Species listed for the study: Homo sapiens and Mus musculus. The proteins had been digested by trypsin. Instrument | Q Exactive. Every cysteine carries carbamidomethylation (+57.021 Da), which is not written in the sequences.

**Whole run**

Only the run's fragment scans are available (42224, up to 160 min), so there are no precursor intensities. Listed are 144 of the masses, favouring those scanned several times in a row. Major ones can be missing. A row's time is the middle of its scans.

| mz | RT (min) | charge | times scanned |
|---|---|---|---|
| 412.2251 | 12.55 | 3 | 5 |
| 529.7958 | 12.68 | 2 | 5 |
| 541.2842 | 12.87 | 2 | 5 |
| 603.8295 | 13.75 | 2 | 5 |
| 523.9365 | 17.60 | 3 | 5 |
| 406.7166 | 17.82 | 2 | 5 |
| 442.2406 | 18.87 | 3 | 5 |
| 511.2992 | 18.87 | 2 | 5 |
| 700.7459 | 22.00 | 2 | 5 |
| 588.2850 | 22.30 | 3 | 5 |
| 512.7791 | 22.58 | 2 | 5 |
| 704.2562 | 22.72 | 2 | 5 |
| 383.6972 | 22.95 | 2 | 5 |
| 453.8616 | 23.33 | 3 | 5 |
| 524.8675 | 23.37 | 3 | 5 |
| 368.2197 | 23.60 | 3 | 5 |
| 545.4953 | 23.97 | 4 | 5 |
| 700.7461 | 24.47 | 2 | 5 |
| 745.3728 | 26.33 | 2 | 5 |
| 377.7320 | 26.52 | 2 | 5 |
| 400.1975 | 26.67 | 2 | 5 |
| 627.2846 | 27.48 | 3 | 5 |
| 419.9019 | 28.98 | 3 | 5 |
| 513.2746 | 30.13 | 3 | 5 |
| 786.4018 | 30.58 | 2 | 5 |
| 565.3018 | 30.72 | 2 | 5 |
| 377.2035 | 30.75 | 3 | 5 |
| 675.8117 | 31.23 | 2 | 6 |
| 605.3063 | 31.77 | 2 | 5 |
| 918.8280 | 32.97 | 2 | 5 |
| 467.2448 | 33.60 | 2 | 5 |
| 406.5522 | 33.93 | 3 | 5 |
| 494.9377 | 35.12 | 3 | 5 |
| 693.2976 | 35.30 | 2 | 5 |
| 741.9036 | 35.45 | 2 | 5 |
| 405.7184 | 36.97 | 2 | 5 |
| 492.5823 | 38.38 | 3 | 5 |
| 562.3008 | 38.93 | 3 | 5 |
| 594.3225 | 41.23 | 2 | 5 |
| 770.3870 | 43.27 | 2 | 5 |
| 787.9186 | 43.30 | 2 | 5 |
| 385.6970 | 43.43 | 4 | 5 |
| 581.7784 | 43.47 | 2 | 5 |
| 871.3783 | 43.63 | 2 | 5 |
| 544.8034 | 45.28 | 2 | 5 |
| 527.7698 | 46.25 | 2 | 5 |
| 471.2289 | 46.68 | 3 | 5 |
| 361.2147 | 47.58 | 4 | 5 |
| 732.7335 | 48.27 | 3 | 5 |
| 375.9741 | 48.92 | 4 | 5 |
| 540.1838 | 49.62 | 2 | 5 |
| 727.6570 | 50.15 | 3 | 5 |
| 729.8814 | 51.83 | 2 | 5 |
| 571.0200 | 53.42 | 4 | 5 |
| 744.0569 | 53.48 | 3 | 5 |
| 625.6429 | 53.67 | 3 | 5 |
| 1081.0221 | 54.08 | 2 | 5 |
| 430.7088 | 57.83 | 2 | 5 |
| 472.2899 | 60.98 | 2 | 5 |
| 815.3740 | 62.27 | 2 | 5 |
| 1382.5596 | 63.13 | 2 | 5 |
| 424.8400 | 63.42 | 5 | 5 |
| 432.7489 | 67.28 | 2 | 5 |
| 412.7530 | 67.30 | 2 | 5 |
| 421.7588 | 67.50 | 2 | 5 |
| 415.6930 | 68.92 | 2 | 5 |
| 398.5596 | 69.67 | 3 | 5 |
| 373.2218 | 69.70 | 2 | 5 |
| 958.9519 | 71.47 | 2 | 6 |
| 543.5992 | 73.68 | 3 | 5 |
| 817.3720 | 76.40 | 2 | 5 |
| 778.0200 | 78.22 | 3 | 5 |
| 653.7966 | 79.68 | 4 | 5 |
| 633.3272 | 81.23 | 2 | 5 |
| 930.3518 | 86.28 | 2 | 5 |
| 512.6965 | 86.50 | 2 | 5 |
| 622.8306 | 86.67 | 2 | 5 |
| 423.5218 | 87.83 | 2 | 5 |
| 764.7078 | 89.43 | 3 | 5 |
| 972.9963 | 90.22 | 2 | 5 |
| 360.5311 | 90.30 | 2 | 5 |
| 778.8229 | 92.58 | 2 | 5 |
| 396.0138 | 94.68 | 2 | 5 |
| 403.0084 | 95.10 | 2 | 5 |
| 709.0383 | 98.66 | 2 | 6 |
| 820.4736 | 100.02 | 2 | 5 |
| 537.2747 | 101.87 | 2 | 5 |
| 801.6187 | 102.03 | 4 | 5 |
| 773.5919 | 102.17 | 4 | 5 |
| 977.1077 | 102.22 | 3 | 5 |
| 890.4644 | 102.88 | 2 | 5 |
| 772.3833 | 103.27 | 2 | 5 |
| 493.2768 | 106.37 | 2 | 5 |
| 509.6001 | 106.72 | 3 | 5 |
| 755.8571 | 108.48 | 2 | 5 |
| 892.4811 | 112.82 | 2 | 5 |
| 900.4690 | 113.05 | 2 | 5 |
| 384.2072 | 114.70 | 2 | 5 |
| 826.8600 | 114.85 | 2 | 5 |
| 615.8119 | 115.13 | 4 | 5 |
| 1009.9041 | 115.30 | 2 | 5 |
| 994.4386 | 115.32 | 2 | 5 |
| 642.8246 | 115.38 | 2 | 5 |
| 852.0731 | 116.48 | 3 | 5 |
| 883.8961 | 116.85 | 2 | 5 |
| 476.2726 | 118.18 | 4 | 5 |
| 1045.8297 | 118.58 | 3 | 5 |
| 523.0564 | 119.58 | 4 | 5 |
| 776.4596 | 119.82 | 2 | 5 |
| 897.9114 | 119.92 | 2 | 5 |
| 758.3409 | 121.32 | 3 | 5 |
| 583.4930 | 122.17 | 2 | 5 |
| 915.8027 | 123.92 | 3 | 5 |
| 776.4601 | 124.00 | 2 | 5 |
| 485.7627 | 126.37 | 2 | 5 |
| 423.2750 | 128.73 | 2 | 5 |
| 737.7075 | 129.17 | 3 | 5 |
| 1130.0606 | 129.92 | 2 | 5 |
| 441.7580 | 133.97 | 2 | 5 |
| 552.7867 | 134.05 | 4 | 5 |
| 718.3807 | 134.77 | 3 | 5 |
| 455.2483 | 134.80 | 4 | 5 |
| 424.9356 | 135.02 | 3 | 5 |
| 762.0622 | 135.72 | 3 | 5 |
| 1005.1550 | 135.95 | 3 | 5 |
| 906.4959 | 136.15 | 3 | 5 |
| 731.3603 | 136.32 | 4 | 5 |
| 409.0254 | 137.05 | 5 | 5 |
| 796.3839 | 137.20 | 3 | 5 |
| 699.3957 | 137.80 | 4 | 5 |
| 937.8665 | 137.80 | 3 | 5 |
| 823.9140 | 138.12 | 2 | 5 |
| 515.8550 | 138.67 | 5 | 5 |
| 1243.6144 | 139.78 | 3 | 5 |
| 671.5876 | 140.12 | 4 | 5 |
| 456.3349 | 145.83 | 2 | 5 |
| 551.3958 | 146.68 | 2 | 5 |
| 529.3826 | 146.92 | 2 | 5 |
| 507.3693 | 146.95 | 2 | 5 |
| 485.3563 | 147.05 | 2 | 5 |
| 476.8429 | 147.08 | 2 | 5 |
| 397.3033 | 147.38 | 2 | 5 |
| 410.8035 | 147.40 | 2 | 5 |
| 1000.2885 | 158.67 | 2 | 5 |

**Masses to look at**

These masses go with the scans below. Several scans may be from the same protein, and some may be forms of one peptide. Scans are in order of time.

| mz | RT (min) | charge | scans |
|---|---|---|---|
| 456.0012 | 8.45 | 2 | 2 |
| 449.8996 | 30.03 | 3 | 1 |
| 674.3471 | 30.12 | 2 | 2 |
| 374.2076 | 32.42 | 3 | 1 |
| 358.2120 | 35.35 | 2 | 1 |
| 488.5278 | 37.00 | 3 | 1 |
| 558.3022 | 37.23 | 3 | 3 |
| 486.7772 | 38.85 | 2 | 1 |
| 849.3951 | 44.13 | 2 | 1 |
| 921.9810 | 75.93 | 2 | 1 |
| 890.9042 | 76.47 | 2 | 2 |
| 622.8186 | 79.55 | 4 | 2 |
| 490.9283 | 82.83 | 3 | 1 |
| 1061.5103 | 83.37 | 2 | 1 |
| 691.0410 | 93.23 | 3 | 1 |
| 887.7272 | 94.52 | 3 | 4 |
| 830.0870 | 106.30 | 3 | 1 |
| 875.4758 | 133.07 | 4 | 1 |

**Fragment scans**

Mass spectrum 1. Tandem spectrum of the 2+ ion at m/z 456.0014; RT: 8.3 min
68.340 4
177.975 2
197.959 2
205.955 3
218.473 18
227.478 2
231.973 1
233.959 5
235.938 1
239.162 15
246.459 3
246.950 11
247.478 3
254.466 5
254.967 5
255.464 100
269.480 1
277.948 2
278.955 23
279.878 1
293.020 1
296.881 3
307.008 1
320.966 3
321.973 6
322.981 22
Proposed peptides: none found

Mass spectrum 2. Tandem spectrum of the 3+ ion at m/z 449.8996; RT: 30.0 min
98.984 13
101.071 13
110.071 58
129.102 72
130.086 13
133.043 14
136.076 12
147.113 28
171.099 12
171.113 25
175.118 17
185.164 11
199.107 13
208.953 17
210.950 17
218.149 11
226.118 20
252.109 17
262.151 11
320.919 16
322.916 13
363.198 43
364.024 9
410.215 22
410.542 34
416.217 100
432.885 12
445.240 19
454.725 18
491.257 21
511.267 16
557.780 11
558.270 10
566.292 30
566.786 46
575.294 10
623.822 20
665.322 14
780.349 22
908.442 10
Proposed peptides:
- TPQLKDSSQTSR, 0.99
Protein: La-related protein 1 (LARP1, Q6PKG0)
Matched peaks: {"immonium Q": 101.071, "a2": 171.113, "y1": 175.118, "b2": 199.107, "y2": 262.151, "y3": 363.198, "y11^3+": 416.217, "y8^2+": 454.725, "y4": 491.257, "y9^2+": 511.267, "y10-18^2+": 566.292, "y10-17^2+": 566.786, "y10^2+": 575.294, "y11^2+": 623.822, "y6": 665.322, "y7": 780.349, "y8": 908.442}

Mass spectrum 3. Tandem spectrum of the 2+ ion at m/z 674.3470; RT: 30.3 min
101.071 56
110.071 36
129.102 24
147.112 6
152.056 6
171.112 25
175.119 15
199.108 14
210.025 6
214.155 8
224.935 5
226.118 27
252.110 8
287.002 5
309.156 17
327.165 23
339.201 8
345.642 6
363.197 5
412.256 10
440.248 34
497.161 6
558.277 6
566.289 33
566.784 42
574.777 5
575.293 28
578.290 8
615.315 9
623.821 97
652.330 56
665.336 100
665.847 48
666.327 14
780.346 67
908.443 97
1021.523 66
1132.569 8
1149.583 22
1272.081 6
Same neutral mass as scan 2, at another charge and at about the same time. The peaks in common include that scan's b2, y1, y3, y7, y8, y10^2+ and y11^2+.
Proposed peptides:
- TPQLKDSSQTSR, 0.99
Protein: La-related protein 1 (LARP1, Q6PKG0)
Matched peaks: {"immonium Q": 101.071, "a2": 171.112, "y1": 175.119, "b2": 199.108, "int PQ": 226.118, "b3-18": 309.156, "b3": 327.165, "int PQL": 339.201, "y3": 363.197, "a4": 412.256, "b4": 440.248, "y10-18^2+": 566.289, "y10-17^2+": 566.784, "y10^2+": 575.293, "y5": 578.290, "y11-17^2+": 615.315, "y11^2+": 623.821, "precursor-18^2+": 665.336, "y7": 780.346, "y8": 908.443, "y9": 1021.523, "y10-17": 1132.569, "y10": 1149.583}

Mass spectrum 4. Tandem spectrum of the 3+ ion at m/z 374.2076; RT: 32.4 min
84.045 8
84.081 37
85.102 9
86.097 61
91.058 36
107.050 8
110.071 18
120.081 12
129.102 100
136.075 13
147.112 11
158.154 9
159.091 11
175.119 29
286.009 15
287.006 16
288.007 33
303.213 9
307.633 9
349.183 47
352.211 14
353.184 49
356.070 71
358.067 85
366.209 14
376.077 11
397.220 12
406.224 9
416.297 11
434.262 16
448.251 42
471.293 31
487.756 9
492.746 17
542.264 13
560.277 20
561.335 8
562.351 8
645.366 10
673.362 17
Proposed peptides:
- SRQTSLVSSR, 0.90
Protein: SNW domain-containing protein 1 (SNW1, Q13573)
Matched peaks: {"immonium Q-17": 84.045, "immonium L/I": 86.097, "y1": 175.119, "y3": 349.183, "y7-18^2+": 366.209, "y4": 448.251, "b5-18": 542.264, "b5": 560.277, "y5": 561.335, "a6": 645.366, "b6": 673.362}

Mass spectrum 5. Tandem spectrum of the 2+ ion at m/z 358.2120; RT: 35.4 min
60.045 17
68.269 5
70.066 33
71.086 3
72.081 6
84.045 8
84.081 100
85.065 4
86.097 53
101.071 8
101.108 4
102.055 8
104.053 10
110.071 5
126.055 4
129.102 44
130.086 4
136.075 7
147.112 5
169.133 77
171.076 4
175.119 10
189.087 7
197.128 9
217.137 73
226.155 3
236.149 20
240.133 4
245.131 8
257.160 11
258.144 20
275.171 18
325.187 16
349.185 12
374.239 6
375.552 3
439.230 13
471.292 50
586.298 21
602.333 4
Proposed peptides:
- LMVPAGK, 0.40
- LMPVAGK, 0.10
The peaks leave doubt about the order of one residue pair.
Protein: Dehydrogenase/reductase SDR family member 1 (Dhrs1, Q99L04, Mus musculus), if the peptide is right
Matched peaks for the leading candidate: {"immonium P": 70.066, "immonium V": 72.081, "immonium K-17": 84.081, "immonium L/I": 86.097, "immonium K": 101.108, "immonium M": 104.053, "y1-18": 129.102, "y1-17": 130.086, "y1": 147.112, "int VP-28": 169.133, "int VP": 197.128, "a2": 217.137, "y5^2+": 236.149, "b2": 245.131, "y3-18": 257.160, "y3-17": 258.144, "y3": 275.171, "int VPAG": 325.187, "y5": 471.292, "y6": 602.333}

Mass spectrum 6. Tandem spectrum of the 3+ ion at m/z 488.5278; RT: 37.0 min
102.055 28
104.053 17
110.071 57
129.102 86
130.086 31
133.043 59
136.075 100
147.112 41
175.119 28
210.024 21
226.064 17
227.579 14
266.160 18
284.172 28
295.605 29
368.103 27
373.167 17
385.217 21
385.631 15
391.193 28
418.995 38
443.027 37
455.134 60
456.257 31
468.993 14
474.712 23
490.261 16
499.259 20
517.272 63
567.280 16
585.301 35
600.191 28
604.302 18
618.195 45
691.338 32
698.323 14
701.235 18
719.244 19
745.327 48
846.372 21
Proposed peptides: no reliable match

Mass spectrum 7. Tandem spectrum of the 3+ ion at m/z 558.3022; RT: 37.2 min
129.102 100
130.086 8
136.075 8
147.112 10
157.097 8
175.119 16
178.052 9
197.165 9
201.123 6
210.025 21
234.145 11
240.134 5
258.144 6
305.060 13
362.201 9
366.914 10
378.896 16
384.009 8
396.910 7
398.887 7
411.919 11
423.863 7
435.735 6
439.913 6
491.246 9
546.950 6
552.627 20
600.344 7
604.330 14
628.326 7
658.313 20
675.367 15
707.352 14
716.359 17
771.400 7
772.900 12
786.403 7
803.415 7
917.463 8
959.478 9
Proposed peptides:
- KIEQEKNQALEQSK, 0.99
Protein: CWF19-like protein 2 (CWF19L2, Q2TBE0)
Matched peaks: {"y1-18": 129.102, "y1-17": 130.086, "y1": 147.112, "y2": 234.145, "y3": 362.201, "b7^2+": 435.735, "y4": 491.246, "precursor-17^3+": 552.627, "y5": 604.330, "b5": 628.326, "y6": 675.367, "y12-18^2+": 707.352, "y12^2+": 716.359, "y13^2+": 772.900, "y7-17": 786.403, "y7": 803.415, "y8": 917.463}

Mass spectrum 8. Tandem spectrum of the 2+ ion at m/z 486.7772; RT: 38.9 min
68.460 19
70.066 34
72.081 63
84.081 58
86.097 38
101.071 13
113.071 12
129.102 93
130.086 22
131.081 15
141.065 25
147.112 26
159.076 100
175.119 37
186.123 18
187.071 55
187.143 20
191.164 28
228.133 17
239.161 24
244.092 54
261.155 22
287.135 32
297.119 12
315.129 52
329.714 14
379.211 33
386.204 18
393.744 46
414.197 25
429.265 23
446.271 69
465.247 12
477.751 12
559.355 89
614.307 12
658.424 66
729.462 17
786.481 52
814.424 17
Proposed peptides:
- N(deam)AGAVIGKGGK, 0.99
Protein: Heterogeneous nuclear ribonucleoprotein K (HNRNPK, P61978)
Matched peaks: {"immonium V": 72.081, "immonium K-17": 84.081, "immonium L/I": 86.097, "y1-18": 129.102, "y1-17": 130.086, "y1": 147.112, "a2": 159.076, "y2-18": 186.123, "b2": 187.071, "int GAV": 228.133, "b3": 244.092, "y3": 261.155, "a4": 287.135, "b4-18": 297.119, "b4": 315.129, "y7^2+": 329.714, "a5": 386.204, "y9^2+": 393.744, "b5": 414.197, "y10^2+": 429.265, "y5": 446.271, "y6": 559.355, "y7": 658.424, "y8": 729.462, "y9": 786.481}

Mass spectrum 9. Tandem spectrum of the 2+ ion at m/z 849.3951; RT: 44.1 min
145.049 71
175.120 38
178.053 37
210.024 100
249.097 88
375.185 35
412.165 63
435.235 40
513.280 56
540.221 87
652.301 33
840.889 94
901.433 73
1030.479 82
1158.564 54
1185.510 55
Proposed peptides:
- (pyro)-QHYQKETESAPGSPR, 0.99
Protein: La-related protein 1 (LARP1, Q6PKG0)
Matched peaks: {"y1": 175.120, "b2": 249.097, "b3": 412.165, "y5": 513.280, "b4": 540.221, "precursor-17^2+": 840.889, "y9": 901.433, "y10": 1030.479, "y11": 1158.564, "b10": 1185.510}

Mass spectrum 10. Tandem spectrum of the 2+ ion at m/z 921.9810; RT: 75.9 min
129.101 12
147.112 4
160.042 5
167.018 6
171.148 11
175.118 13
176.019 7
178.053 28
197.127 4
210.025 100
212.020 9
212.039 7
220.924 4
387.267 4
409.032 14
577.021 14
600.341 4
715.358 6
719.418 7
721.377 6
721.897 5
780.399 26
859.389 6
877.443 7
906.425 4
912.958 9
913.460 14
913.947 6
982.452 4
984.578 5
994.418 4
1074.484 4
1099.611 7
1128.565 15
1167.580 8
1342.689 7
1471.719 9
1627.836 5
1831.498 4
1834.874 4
Proposed peptides:
- KSGVENEDQQEVILVR, 0.90
Protein: CWF19-like protein 2 (CWF19L2, Q2TBE0)
Matched peaks: {"y1": 175.118, "y3": 387.267, "b8": 859.389, "precursor-18^2+": 912.958, "precursor-17^2+": 913.460, "y8": 984.578, "y9": 1099.611, "y11": 1342.689, "y12": 1471.719, "y14": 1627.836}

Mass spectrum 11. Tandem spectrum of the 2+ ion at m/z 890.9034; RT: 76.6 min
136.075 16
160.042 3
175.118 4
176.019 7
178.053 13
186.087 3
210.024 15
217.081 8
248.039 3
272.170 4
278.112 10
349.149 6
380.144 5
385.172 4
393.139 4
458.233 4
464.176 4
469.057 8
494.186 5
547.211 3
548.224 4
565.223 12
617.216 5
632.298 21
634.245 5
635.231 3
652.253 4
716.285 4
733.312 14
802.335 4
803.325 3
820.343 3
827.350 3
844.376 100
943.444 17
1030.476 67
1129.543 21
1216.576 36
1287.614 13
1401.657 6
Proposed peptides:
- TDYNASVSVPDSSGPER, 0.99
Protein: Heterogeneous nuclear ribonucleoprotein K (HNRNPK, P61978)
Matched peaks: {"immonium Y": 136.075, "y1": 175.118, "int NA": 186.087, "b2": 217.081, "int YN": 278.112, "int YNA": 349.149, "b3": 380.144, "int DYN": 393.139, "y4": 458.233, "int DYNA": 464.176, "b4": 494.186, "b5-18": 547.211, "b5": 565.223, "y6": 632.298, "b6-18": 634.245, "b6-17": 635.231, "b6": 652.253, "b7-18": 733.312, "b8-18": 820.343, "y8-17": 827.350, "y8": 844.376, "y9": 943.444, "y10": 1030.476, "y11": 1129.543, "y12": 1216.576, "y13": 1287.614, "y14": 1401.657}

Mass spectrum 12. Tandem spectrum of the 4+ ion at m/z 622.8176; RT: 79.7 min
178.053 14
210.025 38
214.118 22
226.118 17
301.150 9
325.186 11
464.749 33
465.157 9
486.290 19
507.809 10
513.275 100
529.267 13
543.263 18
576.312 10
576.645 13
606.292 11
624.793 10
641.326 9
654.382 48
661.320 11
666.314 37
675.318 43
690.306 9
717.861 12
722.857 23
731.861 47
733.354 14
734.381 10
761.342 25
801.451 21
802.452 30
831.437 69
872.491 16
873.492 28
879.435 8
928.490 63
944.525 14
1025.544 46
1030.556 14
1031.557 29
Proposed peptides: no reliable match

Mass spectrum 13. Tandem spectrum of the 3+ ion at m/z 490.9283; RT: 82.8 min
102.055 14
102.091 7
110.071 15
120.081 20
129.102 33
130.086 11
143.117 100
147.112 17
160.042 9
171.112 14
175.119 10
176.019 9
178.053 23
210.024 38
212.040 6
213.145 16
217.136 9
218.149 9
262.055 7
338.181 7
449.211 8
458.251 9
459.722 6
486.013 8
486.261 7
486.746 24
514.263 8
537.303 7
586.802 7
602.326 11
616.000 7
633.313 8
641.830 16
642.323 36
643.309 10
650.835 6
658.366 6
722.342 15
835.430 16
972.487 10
Proposed peptides:
- GLQTVHINENFAK, 0.99
Protein: SNW domain-containing protein 1 (SNW1, Q13573)
Matched peaks: {"immonium E": 102.055, "immonium H": 110.071, "immonium F": 120.081, "y1-18": 129.102, "y1-17": 130.086, "a2": 143.117, "y1": 147.112, "b2": 171.112, "y2": 218.149, "int TVH": 338.181, "y8^2+": 486.746, "y10^2+": 586.802, "y11-18^2+": 641.830, "y11-17^2+": 642.323, "y11^2+": 650.835, "y6": 722.342, "y7": 835.430, "y8": 972.487}

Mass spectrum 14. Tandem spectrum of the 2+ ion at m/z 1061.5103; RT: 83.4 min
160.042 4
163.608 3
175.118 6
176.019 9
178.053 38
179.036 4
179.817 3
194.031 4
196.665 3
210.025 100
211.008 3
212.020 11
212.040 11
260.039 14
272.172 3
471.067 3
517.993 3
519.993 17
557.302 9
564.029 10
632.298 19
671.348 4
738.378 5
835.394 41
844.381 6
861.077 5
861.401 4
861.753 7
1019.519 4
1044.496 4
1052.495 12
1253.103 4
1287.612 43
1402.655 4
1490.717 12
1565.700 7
Relative to scan 11, this peptide measures about 341.21 Da heavier. Shared peaks include that scan's y1, y6, y8 and y13. Shifted by that mass: that scan's b4 to 835.394 (b7 here).
Proposed peptides:
- ALRTDYN(deam)ASVSVPDSSGPER, 0.90
Protein: Heterogeneous nuclear ribonucleoprotein K (HNRNPK, P61978)
Matched peaks: {"y1": 175.118, "b5": 557.302, "y6": 632.298, "b7": 835.394, "y8": 844.381, "b17^2+": 861.401, "precursor-18^2+": 1052.495, "y13": 1287.612, "y14": 1402.655, "b14": 1490.717, "y15": 1565.700}

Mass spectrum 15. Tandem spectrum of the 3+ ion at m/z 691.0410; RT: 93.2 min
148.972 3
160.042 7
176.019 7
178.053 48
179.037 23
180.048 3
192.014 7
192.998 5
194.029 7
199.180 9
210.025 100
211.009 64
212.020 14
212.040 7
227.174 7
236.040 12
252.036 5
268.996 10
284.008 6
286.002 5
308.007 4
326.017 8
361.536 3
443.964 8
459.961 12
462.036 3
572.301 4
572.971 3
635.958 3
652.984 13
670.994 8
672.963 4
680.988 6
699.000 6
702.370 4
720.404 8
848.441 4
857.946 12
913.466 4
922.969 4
Proposed peptides: no peptide assigned

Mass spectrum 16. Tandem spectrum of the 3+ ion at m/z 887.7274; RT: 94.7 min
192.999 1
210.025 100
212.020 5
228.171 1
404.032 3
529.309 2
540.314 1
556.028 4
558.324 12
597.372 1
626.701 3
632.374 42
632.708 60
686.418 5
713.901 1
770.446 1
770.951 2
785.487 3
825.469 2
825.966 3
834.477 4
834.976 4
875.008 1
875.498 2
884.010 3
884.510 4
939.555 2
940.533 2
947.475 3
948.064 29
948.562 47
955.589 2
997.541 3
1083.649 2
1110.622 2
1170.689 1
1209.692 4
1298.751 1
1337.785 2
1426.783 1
Proposed peptides: no peptide assigned

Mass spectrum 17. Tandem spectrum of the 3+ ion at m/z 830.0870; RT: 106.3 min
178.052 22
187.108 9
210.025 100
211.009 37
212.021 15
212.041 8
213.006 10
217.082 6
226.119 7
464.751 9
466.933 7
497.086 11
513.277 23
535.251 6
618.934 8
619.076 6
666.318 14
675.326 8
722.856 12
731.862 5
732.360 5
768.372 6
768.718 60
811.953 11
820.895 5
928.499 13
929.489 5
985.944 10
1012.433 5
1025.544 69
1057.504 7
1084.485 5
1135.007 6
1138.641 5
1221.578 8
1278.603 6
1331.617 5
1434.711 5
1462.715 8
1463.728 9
Proposed peptides: not identified

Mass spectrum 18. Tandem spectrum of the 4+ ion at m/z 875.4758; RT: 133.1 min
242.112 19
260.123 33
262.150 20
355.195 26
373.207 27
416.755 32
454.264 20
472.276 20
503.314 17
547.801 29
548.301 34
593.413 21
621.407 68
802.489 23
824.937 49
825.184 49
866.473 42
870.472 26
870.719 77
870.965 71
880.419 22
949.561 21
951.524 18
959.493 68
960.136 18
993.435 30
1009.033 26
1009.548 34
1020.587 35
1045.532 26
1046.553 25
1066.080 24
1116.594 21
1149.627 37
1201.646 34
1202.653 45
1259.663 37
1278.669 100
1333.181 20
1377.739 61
Proposed peptides: unidentified

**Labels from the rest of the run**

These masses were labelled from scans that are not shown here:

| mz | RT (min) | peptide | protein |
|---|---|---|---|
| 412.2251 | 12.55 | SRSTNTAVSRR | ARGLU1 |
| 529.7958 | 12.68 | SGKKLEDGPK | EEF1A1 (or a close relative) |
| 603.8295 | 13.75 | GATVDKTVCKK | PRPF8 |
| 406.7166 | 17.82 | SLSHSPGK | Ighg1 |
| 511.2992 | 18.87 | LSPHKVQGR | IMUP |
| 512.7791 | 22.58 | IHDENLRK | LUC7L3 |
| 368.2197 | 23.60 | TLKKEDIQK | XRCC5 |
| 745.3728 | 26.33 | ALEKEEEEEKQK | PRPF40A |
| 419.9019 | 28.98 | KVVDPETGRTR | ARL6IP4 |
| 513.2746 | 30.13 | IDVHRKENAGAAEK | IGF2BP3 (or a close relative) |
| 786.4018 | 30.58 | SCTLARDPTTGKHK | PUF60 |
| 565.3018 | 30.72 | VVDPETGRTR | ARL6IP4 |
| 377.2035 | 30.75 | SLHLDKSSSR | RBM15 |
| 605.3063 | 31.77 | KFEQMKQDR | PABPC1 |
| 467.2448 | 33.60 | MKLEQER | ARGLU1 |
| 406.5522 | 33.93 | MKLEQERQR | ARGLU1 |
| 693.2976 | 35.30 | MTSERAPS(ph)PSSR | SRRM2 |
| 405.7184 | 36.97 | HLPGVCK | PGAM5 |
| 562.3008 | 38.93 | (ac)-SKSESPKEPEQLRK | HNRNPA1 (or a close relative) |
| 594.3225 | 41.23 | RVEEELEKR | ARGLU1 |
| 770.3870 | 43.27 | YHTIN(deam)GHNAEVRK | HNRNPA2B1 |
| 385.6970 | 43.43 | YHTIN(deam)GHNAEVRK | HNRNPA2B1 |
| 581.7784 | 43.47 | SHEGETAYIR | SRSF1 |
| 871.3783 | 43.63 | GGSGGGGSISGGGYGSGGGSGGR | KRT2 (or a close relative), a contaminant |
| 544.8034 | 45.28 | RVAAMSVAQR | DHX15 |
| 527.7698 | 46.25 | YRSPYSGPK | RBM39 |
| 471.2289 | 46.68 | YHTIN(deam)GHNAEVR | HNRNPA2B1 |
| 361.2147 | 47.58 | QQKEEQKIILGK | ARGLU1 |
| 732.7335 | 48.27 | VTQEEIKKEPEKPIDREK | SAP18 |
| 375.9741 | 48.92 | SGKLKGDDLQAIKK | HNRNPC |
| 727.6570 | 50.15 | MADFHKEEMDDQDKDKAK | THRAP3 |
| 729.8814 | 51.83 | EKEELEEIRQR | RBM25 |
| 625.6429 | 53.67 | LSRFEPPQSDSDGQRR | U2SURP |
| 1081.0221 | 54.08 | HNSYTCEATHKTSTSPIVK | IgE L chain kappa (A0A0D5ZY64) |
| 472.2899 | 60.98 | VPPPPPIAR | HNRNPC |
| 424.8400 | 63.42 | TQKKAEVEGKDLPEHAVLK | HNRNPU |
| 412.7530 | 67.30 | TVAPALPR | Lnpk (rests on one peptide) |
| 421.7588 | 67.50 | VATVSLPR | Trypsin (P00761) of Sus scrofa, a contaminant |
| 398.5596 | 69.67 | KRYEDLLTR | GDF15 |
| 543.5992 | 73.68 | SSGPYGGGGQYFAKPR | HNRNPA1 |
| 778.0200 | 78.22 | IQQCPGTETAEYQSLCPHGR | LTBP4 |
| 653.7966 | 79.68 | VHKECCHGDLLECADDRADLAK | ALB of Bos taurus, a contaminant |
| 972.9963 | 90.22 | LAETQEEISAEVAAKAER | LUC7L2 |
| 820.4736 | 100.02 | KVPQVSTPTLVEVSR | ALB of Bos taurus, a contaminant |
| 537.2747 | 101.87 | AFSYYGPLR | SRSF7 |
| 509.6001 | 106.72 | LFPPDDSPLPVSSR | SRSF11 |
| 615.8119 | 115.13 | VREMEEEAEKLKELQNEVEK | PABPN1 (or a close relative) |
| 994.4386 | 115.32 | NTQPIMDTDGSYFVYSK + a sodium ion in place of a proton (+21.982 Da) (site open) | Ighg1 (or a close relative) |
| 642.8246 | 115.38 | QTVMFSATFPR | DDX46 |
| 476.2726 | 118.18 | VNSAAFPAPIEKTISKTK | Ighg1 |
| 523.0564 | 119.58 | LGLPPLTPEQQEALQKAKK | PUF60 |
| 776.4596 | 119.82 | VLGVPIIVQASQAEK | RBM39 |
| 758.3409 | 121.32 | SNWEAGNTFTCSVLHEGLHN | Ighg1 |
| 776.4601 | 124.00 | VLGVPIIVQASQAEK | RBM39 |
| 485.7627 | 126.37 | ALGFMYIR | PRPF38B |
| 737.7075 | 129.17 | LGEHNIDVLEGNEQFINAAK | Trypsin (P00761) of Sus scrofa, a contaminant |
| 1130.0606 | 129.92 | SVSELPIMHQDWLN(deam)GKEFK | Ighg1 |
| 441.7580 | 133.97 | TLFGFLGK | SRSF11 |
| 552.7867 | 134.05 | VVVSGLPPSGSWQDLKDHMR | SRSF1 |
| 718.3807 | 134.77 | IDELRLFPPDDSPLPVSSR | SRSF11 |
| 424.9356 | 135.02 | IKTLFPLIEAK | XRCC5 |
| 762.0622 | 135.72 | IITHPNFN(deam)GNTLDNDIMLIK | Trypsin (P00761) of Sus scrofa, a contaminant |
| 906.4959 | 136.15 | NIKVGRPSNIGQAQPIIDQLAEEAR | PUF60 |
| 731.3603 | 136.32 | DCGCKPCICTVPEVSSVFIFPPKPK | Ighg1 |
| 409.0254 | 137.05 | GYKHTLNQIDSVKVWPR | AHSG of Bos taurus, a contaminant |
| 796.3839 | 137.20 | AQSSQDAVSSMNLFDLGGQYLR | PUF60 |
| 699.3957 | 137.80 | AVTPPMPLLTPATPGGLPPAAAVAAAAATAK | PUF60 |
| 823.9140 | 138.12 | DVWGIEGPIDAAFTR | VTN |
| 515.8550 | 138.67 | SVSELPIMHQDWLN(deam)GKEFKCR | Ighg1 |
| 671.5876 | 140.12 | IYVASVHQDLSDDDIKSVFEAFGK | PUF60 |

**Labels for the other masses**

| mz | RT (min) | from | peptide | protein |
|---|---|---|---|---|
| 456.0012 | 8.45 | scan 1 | unassigned | - |
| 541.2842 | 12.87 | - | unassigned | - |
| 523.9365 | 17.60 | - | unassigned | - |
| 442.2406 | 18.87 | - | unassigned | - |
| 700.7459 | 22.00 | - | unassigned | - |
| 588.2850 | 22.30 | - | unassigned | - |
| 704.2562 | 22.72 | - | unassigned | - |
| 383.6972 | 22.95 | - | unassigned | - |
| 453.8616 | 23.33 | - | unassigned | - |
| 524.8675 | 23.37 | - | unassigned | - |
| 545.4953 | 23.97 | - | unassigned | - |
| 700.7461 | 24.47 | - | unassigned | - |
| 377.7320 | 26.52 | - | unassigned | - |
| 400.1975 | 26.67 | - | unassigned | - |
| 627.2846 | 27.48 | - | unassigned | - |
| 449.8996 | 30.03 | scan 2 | TPQLKDSSQTSR | LARP1 |
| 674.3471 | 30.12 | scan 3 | TPQLKDSSQTSR | LARP1 |
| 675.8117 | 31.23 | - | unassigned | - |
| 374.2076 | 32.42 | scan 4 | SRQTSLVSSR | SNW1 |
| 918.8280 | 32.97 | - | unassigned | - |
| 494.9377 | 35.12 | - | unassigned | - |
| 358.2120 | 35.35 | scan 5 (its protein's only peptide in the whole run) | LMVPAGK (only a guess) | Dhrs1, if the peptide is right (rests on one peptide) |
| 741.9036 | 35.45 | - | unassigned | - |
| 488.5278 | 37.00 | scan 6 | unassigned | - |
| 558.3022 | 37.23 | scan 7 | KIEQEKNQALEQSK | CWF19L2 |
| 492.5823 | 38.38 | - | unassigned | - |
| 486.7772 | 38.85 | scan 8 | N(deam)AGAVIGKGGK | HNRNPK |
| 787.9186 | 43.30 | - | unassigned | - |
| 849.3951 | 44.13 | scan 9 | (pyro)-QHYQKETESAPGSPR | LARP1 |
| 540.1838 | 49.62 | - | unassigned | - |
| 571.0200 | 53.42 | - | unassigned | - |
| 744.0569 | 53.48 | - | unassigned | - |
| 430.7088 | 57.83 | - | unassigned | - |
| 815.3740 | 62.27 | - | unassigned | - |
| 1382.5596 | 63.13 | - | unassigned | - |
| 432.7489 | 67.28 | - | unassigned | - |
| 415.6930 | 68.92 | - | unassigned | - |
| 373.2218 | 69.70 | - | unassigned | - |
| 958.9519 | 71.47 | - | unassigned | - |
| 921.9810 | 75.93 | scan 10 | KSGVENEDQQEVILVR | CWF19L2 |
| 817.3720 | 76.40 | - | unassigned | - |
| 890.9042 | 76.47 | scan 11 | TDYNASVSVPDSSGPER | HNRNPK |
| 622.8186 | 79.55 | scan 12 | unassigned | - |
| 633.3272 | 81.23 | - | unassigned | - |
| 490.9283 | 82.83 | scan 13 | GLQTVHINENFAK | SNW1 |
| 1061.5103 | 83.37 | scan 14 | ALRTDYN(deam)ASVSVPDSSGPER | HNRNPK |
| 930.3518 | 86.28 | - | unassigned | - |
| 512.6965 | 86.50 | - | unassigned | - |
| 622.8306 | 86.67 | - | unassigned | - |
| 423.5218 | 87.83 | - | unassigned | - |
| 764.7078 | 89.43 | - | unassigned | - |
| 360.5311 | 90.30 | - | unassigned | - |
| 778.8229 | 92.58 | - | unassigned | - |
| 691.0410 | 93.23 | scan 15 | unassigned | - |
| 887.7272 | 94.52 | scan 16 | unassigned | - |
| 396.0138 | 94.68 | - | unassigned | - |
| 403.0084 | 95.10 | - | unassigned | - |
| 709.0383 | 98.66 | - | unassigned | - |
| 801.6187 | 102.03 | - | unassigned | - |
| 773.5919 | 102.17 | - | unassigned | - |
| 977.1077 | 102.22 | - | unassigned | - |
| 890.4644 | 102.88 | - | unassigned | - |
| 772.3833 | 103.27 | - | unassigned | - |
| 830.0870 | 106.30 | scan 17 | unassigned | - |
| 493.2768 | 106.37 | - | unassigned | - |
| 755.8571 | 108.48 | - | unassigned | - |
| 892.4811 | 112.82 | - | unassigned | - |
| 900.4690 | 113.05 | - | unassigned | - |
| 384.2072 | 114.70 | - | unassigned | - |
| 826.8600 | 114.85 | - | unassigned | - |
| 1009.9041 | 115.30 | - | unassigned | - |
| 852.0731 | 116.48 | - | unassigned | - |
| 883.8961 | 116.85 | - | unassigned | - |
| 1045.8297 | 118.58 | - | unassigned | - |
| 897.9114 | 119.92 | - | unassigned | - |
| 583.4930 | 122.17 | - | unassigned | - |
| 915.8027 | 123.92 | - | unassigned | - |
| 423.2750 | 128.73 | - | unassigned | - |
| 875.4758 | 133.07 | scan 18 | unassigned | - |
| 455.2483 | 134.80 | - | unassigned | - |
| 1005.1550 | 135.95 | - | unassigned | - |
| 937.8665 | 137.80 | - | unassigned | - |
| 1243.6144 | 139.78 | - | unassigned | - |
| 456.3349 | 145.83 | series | probably an ethoxylated polymer, in a series 44.026 Da apart in neutral mass | - |
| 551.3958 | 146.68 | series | probably an ethoxylated polymer, in a series 44.026 Da apart in neutral mass | - |
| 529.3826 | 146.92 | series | probably an ethoxylated polymer, in a series 44.026 Da apart in neutral mass | - |
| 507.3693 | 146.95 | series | probably an ethoxylated polymer, in a series 44.026 Da apart in neutral mass | - |
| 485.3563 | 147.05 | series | probably an ethoxylated polymer, in a series 44.026 Da apart in neutral mass | - |
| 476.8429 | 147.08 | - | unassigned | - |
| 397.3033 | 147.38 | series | probably an ethoxylated polymer, in a series 44.026 Da apart in neutral mass | - |
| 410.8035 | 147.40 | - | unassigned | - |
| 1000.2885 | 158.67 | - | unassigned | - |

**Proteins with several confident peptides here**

- Scans 2, 3 and 9: 2 peptides of La-related protein 1 (LARP1, Q6PKG0). These scans cover residues 509-523 and 788-799 of its 1096 residues.
- Scans 4 and 13: 2 peptides of SNW domain-containing protein 1 (SNW1, Q13573). These scans cover residues 29-38 and 274-286 of its 536 residues.
- Scans 7 and 10: 2 peptides of CWF19-like protein 2 (CWF19L2, Q2TBE0). These scans cover residues 179-192 and 535-550 of its 894 residues.
- Scans 8, 11 and 14: 3 peptides of Heterogeneous nuclear ribonucleoprotein K (HNRNPK, P61978). These scans cover residues 53-63 and 67-86 of its 463 residues.